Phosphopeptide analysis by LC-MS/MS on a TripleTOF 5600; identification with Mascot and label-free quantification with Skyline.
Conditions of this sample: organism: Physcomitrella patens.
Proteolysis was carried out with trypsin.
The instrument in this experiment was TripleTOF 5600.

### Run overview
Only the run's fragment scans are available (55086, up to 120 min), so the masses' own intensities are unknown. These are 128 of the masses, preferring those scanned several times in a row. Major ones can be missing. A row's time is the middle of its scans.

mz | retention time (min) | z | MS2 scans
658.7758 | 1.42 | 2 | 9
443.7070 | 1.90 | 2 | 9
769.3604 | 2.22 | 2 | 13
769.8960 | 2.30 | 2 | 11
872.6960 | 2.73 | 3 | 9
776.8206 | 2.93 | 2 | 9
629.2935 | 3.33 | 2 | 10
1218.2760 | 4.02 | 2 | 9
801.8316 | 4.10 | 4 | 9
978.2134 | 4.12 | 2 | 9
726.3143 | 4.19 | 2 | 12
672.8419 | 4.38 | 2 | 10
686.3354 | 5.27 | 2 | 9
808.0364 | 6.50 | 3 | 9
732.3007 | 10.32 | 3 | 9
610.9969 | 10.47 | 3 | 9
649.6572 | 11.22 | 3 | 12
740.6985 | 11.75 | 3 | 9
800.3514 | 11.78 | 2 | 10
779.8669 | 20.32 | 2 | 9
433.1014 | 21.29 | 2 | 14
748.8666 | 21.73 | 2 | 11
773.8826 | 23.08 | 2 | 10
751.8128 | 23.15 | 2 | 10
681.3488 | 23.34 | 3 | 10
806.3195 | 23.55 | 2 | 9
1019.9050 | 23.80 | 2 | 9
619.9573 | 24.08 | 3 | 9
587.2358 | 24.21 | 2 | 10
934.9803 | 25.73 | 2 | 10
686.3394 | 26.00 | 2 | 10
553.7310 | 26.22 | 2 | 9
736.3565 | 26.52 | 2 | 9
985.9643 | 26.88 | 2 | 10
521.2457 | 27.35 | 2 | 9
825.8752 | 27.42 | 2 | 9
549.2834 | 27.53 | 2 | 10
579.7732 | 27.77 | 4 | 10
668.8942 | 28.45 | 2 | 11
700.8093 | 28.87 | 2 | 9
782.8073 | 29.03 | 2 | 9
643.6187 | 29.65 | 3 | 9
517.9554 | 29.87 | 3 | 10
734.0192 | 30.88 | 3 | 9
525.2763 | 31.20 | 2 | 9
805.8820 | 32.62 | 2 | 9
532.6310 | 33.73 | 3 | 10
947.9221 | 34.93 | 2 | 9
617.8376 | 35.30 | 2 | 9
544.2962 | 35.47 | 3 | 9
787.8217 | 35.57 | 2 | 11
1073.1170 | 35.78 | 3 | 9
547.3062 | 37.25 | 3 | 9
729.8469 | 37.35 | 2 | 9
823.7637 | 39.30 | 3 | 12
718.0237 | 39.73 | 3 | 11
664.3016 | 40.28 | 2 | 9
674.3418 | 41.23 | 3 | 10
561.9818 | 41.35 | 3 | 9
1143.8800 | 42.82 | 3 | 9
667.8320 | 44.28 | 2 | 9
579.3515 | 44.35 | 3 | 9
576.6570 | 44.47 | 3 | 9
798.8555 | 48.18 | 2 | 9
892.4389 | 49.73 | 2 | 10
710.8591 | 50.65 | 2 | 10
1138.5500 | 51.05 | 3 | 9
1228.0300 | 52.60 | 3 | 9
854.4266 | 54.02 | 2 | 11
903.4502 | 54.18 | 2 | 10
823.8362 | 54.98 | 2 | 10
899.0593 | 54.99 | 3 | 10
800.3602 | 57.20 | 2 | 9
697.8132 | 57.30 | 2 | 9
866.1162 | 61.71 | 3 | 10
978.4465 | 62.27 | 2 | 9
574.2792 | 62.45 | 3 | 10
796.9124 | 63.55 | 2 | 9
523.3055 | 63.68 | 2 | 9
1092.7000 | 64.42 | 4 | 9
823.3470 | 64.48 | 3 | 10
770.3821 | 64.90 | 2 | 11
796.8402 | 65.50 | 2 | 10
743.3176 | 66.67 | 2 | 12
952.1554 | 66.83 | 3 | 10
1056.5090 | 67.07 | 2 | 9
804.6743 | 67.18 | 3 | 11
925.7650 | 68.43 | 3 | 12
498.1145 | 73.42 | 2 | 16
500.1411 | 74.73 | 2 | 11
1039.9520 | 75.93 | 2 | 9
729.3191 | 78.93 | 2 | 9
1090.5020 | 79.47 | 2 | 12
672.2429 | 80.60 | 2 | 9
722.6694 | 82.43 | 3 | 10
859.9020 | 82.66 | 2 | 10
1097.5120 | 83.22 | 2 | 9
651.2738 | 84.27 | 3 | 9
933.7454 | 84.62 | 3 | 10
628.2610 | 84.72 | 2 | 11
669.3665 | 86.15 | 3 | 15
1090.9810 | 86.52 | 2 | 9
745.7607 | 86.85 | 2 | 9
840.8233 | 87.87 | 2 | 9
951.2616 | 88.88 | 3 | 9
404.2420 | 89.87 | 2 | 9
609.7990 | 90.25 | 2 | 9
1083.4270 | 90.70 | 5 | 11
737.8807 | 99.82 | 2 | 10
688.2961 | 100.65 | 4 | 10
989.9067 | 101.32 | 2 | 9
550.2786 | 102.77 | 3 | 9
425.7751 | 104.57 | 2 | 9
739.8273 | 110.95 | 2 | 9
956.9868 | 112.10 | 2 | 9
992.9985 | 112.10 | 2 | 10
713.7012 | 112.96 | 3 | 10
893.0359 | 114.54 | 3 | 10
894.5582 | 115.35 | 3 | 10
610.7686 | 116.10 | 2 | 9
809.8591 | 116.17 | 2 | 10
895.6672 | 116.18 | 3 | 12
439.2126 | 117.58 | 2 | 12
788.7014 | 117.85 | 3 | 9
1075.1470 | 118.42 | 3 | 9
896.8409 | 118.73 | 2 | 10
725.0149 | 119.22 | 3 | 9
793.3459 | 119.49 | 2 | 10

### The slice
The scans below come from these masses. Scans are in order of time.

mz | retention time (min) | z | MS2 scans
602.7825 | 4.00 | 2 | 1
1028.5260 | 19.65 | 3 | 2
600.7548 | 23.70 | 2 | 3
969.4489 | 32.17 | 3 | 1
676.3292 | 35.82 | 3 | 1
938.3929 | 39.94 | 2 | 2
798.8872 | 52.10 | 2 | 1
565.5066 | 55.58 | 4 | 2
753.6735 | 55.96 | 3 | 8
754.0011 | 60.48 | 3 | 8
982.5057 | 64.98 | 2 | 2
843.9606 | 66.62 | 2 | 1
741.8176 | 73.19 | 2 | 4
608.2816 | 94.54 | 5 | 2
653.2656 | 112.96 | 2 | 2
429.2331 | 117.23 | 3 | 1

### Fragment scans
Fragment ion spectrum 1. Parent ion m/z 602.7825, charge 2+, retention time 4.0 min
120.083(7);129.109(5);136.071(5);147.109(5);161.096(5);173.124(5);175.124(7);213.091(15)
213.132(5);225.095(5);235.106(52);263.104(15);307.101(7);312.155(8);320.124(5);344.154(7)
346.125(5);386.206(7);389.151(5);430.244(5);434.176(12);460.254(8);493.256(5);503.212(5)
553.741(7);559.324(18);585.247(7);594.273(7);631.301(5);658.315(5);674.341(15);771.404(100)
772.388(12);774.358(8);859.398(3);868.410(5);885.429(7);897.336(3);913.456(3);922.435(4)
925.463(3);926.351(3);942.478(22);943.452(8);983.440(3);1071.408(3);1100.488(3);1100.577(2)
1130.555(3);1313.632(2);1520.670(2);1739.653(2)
Labelled peaks:
- 460.254: y4
- 559.324: y5
- 674.341: y6
- 771.404: y7
- 386.206: y7++
- 942.478: y9
- 263.104: b2
- 320.124: b3
- 344.154: y3-NH3
- 868.410: y8-NH3
- 235.106: a2
- 594.273: prec-NH3++
- 312.155: int(PDV)
- 120.083: immonium F
Leading candidate: DFGNPDVVADR
Probability correct: 99%
Runners-up: none close

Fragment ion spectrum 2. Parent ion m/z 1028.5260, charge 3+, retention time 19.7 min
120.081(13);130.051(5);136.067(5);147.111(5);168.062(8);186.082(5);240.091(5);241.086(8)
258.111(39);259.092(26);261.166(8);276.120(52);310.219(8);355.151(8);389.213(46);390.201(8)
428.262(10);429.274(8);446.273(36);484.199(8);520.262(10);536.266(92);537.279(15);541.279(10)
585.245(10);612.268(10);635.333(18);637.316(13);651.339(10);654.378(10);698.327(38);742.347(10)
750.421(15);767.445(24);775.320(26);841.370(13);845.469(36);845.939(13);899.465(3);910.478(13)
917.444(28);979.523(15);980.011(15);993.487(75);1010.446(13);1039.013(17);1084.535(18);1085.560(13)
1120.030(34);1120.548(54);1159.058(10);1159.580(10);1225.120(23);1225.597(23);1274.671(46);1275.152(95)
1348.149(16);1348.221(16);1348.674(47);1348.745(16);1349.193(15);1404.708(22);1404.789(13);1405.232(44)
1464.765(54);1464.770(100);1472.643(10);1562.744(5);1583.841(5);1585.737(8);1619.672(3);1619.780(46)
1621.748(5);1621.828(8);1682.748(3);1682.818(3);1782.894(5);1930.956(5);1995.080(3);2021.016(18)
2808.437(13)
Labelled peaks:
- 276.120: y2
- 536.266: y4
- 635.333: y5
- 845.469: y7
- 1619.780: y13
- 1159.058: y19++
- 767.445: b8
- 979.523: b10
- 1464.770: b14
- 845.939: b16++
- 1120.030: b20++
- 1225.120: b22++
- 1274.671: b23++
- 2808.437: b25
- 1404.708: b25++
- 130.051: y1-H2O
- 258.111: y2-H2O
- 259.092: y2-NH3
- 537.279: b6-H2O
- 750.421: b8-NH3
- 1930.956: b18-NH3
- 1159.580: b21-H2O++
- 484.199: int(PEQE)
- 775.320: int(PEQEQY)
- 120.081: immonium F
Leading candidate: VGGINNVLPDKEDIPEQEQYPLVFLQE
Probability correct: 90%
Runners-up: none close

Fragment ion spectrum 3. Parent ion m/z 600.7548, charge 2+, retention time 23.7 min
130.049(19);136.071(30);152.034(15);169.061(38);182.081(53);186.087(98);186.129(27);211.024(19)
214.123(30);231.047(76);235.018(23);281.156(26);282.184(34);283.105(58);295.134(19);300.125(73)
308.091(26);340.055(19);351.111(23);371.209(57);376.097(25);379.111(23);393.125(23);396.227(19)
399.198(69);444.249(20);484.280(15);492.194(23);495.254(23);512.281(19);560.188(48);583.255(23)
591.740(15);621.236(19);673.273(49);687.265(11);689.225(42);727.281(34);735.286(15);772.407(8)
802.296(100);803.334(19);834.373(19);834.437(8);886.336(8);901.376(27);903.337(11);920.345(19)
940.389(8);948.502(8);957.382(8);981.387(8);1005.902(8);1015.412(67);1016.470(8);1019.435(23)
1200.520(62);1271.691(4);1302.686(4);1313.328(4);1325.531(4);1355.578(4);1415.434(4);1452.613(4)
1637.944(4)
Labelled peaks: nothing assigned
Leading candidate: no reliable match

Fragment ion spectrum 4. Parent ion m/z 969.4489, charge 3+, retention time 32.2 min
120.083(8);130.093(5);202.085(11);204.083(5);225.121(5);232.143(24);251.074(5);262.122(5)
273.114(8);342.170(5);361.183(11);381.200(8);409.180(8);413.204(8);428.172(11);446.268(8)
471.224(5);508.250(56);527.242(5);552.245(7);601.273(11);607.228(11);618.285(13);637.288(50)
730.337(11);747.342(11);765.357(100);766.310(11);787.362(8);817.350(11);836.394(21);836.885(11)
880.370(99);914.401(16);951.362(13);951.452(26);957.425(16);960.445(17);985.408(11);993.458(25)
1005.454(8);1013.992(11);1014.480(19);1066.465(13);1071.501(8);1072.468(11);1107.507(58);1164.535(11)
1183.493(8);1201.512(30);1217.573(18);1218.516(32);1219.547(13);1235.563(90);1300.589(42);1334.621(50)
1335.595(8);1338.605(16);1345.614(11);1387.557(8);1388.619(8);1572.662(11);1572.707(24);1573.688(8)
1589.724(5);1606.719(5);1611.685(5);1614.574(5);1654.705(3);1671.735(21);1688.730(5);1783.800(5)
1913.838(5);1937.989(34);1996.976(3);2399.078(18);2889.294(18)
Labelled peaks:
- 232.143: y2
- 361.183: y3
- 637.288: y5
- 765.357: y7
- 880.370: y8
- 993.458: y9
- 1107.507: y10
- 1235.563: y11
- 618.285: y11++
- 1334.621: y12
- 1606.719: y15
- 262.122: b3
- 409.180: b4
- 508.250: b5
- 914.401: b9
- 1072.468: b11
- 1201.512: b12
- 1300.589: b13
- 1572.707: b16
- 1671.735: b17
- 1913.838: b19
- 2399.078: b24
- 747.342: y7-H2O
- 1217.573: y11-H2O
- 1218.516: y11-NH3
- 1388.619: y13-NH3
- 1589.724: y15-NH3
- 1183.493: b12-H2O
- 1654.705: b17-NH3
- 120.083: immonium F
Leading candidate: GFGFVTM[Oxidation]SAASEVSNAVQNLDGAEFEGR
Probability correct: 99%
Runners-up: none close

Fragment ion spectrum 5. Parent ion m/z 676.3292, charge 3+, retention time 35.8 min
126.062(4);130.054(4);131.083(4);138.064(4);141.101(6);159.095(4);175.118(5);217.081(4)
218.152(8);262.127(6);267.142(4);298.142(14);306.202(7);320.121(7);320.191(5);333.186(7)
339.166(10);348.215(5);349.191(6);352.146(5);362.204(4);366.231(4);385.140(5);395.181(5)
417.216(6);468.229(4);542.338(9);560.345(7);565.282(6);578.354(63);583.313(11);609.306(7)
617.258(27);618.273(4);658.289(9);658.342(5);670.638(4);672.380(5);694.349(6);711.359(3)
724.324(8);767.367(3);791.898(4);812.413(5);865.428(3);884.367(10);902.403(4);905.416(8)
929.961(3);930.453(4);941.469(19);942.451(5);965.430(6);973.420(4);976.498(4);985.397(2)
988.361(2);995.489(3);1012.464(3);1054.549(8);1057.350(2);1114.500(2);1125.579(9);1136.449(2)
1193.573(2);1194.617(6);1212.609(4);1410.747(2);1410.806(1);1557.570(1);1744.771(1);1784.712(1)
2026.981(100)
Labelled peaks:
- 218.152: y2
- 583.313: y5
- 941.469: y8
- 1054.549: y9
- 1125.579: y10
- 1212.609: y11
- 1410.747: y13
- 791.898: y15++
- 865.428: y16++
- 929.961: y17++
- 298.142: b3
- 617.258: b6
- 902.403: b9
- 973.420: b10
- 905.416: b17++
- 694.349: y6-NH3
- 1194.617: y11-H2O
- 884.367: b9-H2O
- 141.101: a2
- 2026.981: prec
Leading candidate: PAEFGDPTSAITEQHIDAK
Probability correct: 99%
Runners-up: none close

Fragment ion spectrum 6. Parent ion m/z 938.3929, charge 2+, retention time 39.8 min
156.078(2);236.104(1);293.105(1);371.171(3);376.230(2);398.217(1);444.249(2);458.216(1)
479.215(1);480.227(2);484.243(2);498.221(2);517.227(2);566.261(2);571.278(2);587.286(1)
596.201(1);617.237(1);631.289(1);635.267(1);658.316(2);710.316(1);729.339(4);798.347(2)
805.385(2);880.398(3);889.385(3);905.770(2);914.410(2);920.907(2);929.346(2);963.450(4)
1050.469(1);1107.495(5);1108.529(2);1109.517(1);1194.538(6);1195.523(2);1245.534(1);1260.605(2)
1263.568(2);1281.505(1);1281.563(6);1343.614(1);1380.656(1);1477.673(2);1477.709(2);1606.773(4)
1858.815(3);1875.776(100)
Labelled peaks:
- 156.078: y1
- 371.171: y4
- 484.243: y5
- 571.278: y6
- 658.316: y7
- 729.339: y8
- 963.450: y10
- 1050.469: y11
- 1107.495: y12
- 1194.538: y13
- 1281.563: y14
- 1380.656: y15
- 1477.709: y16
- 1263.568: y14-H2O
- 1875.776: prec
Leading candidate: SGSS[Phospho]PVSSGSSFASSLGSAH
Probability correct: 55%
Runners-up: S[Phospho]GSSPVSSGSSFASSLGSAH, probability 20%; SGS[Phospho]SPVSSGSSFASSLGSAH, probability 20%

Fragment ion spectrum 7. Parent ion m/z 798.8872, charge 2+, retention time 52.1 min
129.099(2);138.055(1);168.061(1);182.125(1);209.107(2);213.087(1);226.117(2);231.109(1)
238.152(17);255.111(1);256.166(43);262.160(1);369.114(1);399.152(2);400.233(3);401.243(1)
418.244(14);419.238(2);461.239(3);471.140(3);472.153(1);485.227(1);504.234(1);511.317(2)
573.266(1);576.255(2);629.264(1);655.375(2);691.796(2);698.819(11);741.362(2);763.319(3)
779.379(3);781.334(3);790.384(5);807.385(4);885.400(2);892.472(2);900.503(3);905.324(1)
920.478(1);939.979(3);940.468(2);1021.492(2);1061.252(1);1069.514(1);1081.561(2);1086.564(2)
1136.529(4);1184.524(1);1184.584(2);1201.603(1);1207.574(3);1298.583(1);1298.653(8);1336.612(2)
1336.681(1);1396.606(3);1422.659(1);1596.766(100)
Labelled peaks:
- 461.239: y4
- 576.255: y5
- 790.384: y7
- 741.362: y13++
- 807.385: b7
- 920.478: b8
- 1021.492: b9
- 1136.529: b10
- 1207.574: b11
- 1336.612: b12
- 255.111: b2-NH3
- 779.379: a7
- 892.472: a8
- 1596.766: prec
Leading candidate: DRIGFSMITDAENK
Probability correct: 90%
Runners-up: none close

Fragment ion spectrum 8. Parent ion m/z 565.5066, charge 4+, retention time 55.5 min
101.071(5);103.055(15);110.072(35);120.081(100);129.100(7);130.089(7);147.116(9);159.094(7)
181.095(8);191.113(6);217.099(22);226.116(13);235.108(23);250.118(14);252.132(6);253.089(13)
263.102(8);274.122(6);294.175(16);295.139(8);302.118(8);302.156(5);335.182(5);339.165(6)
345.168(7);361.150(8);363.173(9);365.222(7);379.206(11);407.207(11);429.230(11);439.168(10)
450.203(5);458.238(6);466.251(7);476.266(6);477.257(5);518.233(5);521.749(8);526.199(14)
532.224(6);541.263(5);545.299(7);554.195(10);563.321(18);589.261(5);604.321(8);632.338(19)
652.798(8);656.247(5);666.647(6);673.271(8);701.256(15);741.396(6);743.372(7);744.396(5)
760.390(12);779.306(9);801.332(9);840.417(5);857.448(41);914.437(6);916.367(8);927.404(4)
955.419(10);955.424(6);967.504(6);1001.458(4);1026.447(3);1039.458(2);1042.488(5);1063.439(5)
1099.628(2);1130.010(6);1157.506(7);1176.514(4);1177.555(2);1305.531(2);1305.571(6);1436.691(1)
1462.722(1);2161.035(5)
Labelled peaks:
- 365.222: y3
- 563.321: y5
- 955.424: y8
- 263.102: b2
- 701.256: b5
- 1063.439: b8
- 532.224: b8++
- 1176.514: b9
- 652.798: b10++
- 545.299: y5-H2O
- 632.338: y6-H3PO4
- 760.390: y7-H3PO4
- 857.448: y8-H3PO4
- 429.230: y8-H3PO4++
- 235.108: a2
- 673.271: a5
- 1130.010: prec++
- 604.321: int(PQHLQ)
- 101.071: immonium Q
- 110.072: immonium H
- 120.081: immonium F
- 159.094: immonium W
Leading candidate: FDWDHPQHLQPQS[Phospho]PTAFK
Probability correct: 99%
Runners-up: none close

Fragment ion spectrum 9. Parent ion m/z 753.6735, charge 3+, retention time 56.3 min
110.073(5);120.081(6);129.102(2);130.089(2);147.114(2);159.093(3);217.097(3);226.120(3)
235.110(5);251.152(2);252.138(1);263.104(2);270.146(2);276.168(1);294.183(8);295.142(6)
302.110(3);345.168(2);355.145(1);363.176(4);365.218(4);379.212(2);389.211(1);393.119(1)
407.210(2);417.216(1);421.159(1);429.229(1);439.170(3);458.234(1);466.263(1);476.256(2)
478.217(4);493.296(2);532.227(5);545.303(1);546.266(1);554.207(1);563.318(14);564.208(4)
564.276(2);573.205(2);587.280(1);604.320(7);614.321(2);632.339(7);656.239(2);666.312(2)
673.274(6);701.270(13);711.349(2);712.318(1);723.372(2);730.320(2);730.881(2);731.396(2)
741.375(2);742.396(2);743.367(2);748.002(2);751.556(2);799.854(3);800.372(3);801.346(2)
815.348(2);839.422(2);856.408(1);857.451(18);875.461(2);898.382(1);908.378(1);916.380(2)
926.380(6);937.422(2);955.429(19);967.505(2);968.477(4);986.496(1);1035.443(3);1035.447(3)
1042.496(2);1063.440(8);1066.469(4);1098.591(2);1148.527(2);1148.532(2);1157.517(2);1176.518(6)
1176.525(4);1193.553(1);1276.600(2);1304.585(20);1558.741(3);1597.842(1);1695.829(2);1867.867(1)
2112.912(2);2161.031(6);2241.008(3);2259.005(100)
The same neutral mass as scan 8, at another charge. Recurring here: that scan's b2, b5, b8, b8++, b9, y3, y5 and y8.
Labelled peaks:
- 147.114: y1
- 294.183: y2
- 365.218: y3
- 466.263: y4
- 563.318: y5
- 730.320: y6
- 955.429: y8
- 478.217: y8++
- 1558.741: y13
- 1695.829: y14
- 666.312: y16+++
- 263.104: b2
- 564.208: b4
- 701.270: b5
- 926.380: b7
- 1063.440: b8
- 532.227: b8++
- 1176.525: b9
- 1304.585: b10
- 2112.912: b17
- 129.102: y1-H2O
- 545.303: y5-H2O
- 632.339: y6-H3PO4
- 712.318: y6-H2O
- 857.451: y8-H3PO4
- 937.422: y8-H2O
- 429.229: y8-H3PO4++
- 1066.469: y9-NH3
- 1098.591: y10-H3PO4
- 730.881: y13-H3PO4++
- 1597.842: y14-H3PO4
- 908.378: b7-H2O
- 799.854: b13-H3PO4++
- 1867.867: b16-H3PO4
- 235.110: a2
- 673.274: a5
- 898.382: a7
- 1035.447: a8
- 1148.532: a9
- 748.002: prec-NH3+++
- 2259.005: prec
- 226.120: int(PQ)
- 251.152: int(HL)
- 270.146: int(PTA)
- 363.176: int(HPQ)
- 379.212: int(QHL)
- 393.119: int(PQS[Phospho])
- 417.216: int(PTAF)
- 604.320: int(PQHLQ)
- 110.073: immonium H
- 120.081: immonium F
- 159.093: immonium W
Leading candidate: FDWDHPQHLQPQS[Phospho]PTAFK
Probability correct: 99%
Runners-up: none close

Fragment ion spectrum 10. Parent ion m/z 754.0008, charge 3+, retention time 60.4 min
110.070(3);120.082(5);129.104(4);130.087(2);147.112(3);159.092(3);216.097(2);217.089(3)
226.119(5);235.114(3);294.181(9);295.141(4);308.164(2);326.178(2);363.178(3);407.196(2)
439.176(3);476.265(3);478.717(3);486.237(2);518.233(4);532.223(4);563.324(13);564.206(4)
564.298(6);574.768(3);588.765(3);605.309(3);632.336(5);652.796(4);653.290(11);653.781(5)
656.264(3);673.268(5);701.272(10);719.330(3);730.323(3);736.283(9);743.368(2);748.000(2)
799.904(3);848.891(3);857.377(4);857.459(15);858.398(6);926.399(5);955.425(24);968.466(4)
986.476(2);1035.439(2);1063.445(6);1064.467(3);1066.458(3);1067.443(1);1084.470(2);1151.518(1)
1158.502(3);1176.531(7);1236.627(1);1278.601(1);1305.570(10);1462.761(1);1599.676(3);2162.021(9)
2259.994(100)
Relative to scan 9, this peptide measures about 0.98 Da heavier. The peaks in common include scan 9's b5, b8, b8++, b9, y1, y2, y6 and y8. Shifted by that mass: that scan's b10 to 1305.570.
Labelled peaks:
- 147.112: y1
- 294.181: y2
- 730.323: y6
- 955.425: y8
- 1084.470: y9
- 848.891: y14++
- 564.206: b4
- 701.272: b5
- 1063.445: b8
- 532.223: b8++
- 1176.531: b9
- 588.765: b9++
- 1305.570: b10
- 653.290: b10++
- 129.104: y1-H2O
- 130.087: y1-NH3
- 632.336: y6-H3PO4
- 857.459: y8-H3PO4
- 986.476: y9-H3PO4
- 1066.458: y9-H2O
- 1067.443: y9-NH3
- 1236.627: y11-H3PO4
- 799.904: y14-H3PO4++
- 1158.502: b9-H2O
- 1599.676: b13-H2O
- 673.268: a5
- 1035.439: a8
- 748.000: prec-H2O+++
- 2259.994: prec
- 363.178: int(HPQ)
- 476.265: int(PQHL)
- 110.070: immonium H
- 120.082: immonium F
- 159.092: immonium W
Leading candidate: FDWDHPQHLQ[Deamidated]PQSPT[Phospho]AFK
Probability correct: 90%
Runners-up: none close

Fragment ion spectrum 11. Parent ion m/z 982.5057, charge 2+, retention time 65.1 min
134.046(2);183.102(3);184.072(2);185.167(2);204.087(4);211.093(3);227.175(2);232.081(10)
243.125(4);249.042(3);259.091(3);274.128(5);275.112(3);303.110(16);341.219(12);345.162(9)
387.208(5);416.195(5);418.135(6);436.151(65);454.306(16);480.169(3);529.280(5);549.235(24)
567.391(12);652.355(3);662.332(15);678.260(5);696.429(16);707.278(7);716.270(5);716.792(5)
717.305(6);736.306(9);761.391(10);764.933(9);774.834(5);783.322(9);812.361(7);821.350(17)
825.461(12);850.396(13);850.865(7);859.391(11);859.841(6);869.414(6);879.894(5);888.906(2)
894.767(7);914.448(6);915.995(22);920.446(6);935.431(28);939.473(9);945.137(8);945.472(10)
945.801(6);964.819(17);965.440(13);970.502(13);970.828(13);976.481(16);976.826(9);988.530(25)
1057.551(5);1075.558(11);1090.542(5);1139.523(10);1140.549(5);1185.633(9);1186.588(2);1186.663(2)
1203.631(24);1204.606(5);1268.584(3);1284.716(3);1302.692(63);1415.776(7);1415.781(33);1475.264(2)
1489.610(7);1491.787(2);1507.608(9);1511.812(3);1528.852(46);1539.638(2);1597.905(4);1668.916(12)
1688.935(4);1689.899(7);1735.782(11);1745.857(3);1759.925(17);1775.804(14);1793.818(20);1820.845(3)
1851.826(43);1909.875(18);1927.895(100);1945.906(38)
Labelled peaks:
- 662.332: y5
- 761.391: y6
- 988.530: y8
- 1491.787: y12
- 976.481: b8
- 1090.542: b9
- 1203.631: b10
- 1302.692: b11
- 970.502: y8-H2O
- 184.072: b2-H2O
- 717.305: b6-H2O
- 1186.588: b10-NH3
Leading candidate: NSDRFDLKNIVQEMVR
Probability correct: 90%
Runners-up: none close

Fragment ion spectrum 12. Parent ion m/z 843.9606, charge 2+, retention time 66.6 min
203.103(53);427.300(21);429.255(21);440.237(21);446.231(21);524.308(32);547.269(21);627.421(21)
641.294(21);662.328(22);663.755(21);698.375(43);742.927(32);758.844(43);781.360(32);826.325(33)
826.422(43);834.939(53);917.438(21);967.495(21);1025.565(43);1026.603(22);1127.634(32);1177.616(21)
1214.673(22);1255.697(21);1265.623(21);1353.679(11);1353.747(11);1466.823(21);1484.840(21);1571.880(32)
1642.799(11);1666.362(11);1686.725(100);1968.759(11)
Labelled peaks:
- 203.103: y2
- 662.328: y7
- 427.300: b4
- 1484.840: b14
- 1571.880: b15
- 524.308: b5-H2O
- 1466.823: b14-H2O
Leading candidate: ISLLDIQELTSSLASP
Probability correct: 90%
Runners-up: none close

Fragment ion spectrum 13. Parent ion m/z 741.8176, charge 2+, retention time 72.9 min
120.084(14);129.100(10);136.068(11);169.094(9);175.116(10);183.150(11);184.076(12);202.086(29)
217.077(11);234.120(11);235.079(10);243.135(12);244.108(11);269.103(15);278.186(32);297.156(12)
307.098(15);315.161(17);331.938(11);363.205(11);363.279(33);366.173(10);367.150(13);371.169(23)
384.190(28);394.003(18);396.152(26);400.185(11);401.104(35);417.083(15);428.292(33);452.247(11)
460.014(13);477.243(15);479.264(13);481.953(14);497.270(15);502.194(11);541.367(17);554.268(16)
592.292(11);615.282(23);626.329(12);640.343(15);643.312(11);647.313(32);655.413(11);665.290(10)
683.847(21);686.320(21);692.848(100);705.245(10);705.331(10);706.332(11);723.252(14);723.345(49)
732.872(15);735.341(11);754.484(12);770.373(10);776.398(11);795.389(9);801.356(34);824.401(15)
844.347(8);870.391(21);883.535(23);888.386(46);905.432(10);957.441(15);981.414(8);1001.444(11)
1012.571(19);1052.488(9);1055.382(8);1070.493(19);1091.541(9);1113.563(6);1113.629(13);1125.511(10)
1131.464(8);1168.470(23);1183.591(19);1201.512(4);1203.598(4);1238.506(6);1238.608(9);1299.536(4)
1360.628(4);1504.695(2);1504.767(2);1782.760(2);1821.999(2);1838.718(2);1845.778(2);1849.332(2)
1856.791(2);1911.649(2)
Labelled peaks:
- 371.169: y3
- 615.282: y5
- 686.320: y6
- 801.356: y7
- 888.386: y8
- 1168.470: y10
- 202.086: b2
- 315.161: b3
- 981.414: b9
- 870.391: y8-H2O
- 1070.493: y10-H3PO4
- 1183.591: y11-H3PO4
- 592.292: y11-H3PO4++
- 297.156: b3-H2O
- 384.190: b4-H3PO4
- 497.270: b5-H3PO4
- 770.373: b8-H3PO4
Leading candidate: NSLS[Phospho]LSDALMHTN
Probability correct: 99%
Runners-up: none close

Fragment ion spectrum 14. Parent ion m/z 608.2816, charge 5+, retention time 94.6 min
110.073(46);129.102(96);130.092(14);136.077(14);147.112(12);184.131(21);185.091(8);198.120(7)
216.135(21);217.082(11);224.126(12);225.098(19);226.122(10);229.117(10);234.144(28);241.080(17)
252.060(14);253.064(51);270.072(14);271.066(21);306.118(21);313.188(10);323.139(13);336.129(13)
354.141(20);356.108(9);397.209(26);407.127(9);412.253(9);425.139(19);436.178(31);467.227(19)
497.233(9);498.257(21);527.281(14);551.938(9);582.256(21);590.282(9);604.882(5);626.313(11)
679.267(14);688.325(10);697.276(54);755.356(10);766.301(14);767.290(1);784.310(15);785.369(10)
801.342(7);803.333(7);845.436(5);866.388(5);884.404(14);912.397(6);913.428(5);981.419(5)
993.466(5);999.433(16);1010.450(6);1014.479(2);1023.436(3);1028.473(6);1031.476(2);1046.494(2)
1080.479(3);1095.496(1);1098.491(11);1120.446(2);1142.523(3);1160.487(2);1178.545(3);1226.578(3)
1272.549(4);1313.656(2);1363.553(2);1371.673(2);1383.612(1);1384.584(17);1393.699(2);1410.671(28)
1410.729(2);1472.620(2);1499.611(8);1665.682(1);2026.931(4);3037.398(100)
Labelled peaks:
- 147.112: y1
- 234.144: y2
- 397.209: y3
- 498.257: y4
- 626.313: y5
- 755.356: y6
- 884.404: y7
- 999.433: y8
- 1098.491: y9
- 1226.578: y10
- 1410.671: y12
- 551.938: y14+++
- 590.282: y15+++
- 2026.931: y17
- 225.098: b2
- 354.141: b3
- 467.227: b4
- 582.256: b5
- 697.276: b6
- 784.310: b7
- 912.397: b8
- 1384.584: b12
- 1499.611: b13
- 129.102: y1-H2O
- 216.135: y2-H2O
- 866.388: y7-H2O
- 981.419: y8-H2O
- 1080.479: y9-H2O
- 336.129: b3-H2O
- 679.267: b6-H2O
- 766.301: b7-H2O
- 993.466: b9-H2O
- 497.233: b9-H2O++
- 604.882: prec-NH3^5
- 185.091: int(PS)
- 217.082: int(SE)
- 229.117: int(ID)
- 313.188: int(KPS)
- 412.253: int(PSKV)
- 527.281: int(PSKVD)
- 110.073: immonium H
- 136.077: immonium Y
Leading candidate: HSEIDDSKVEEDDKPSKVDEEQTYSK
Probability correct: 99%
Runners-up: none close

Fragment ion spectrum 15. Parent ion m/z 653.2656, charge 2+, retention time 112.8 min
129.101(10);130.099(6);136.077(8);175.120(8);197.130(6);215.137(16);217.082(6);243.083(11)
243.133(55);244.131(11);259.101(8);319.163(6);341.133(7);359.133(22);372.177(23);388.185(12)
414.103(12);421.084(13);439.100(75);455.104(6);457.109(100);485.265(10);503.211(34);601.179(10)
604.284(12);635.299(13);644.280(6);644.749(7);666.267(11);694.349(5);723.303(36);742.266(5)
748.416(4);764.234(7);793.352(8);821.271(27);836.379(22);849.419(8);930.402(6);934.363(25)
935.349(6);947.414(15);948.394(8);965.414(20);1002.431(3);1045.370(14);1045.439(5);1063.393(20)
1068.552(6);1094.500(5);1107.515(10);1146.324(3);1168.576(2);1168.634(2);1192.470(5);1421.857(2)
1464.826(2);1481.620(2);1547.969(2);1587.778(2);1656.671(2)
Labelled peaks:
- 319.163: y3
- 601.179: y5
- 821.271: y7
- 934.363: y8
- 1063.393: y9
- 243.133: b2
- 372.177: b3
- 485.265: b4
- 129.101: y1-H2O
- 388.185: y4-H3PO4
- 503.211: y5-H3PO4
- 666.267: y6-H3PO4
- 723.303: y7-H3PO4
- 836.379: y8-H3PO4
- 965.414: y9-H3PO4
- 1045.370: y9-H2O
- 215.137: a2
- 604.284: prec-H3PO4++
- 644.749: prec-NH3++
- 136.077: immonium Y
Leading candidate: LEELGYDS[Phospho]DGK
Probability correct: 99%
Runners-up: none close

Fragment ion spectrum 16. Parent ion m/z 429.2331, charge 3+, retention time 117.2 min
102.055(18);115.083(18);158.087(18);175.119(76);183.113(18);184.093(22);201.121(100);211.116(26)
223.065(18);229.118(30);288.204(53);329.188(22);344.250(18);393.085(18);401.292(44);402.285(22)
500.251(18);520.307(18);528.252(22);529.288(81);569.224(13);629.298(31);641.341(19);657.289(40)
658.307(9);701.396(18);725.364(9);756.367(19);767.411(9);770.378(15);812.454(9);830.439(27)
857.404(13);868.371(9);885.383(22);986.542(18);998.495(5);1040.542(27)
Labelled peaks:
- 175.119: y1
- 288.204: y2
- 401.292: y3
- 701.396: y6
- 830.439: y7
- 986.542: y8
- 529.288: y9++
- 229.118: b2
- 756.367: b7
- 998.495: b9
- 1040.542: y9-NH3
- 868.371: b8-NH3
- 201.121: a2
- 102.055: immonium E
Leading candidate: DLAREGNEIIR
Probability correct: 99%
Runners-up: none close

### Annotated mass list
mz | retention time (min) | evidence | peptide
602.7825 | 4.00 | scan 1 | DFGNPDVVADR
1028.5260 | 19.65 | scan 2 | VGGINNVLPDKEDIPEQEQYPLVFLQE
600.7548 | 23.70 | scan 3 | unknown
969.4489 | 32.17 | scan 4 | GFGFVTM[Oxidation]SAASEVSNAVQNLDGAEFEGR
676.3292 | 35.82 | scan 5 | PAEFGDPTSAITEQHIDAK
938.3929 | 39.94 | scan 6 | SGSS[Phospho]PVSSGSSFASSLGSAH (site uncertain)
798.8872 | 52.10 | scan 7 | DRIGFSMITDAENK
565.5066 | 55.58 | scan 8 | FDWDHPQHLQPQS[Phospho]PTAFK
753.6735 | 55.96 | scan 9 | FDWDHPQHLQPQS[Phospho]PTAFK
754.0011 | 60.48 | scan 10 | FDWDHPQHLQ[Deamidated]PQSPT[Phospho]AFK
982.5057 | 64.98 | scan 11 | NSDRFDLKNIVQEMVR
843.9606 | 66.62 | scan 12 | ISLLDIQELTSSLASP
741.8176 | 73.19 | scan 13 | NSLS[Phospho]LSDALMHTN
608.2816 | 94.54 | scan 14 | HSEIDDSKVEEDDKPSKVDEEQTYSK
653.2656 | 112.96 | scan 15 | LEELGYDS[Phospho]DGK
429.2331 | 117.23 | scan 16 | DLAREGNEIIR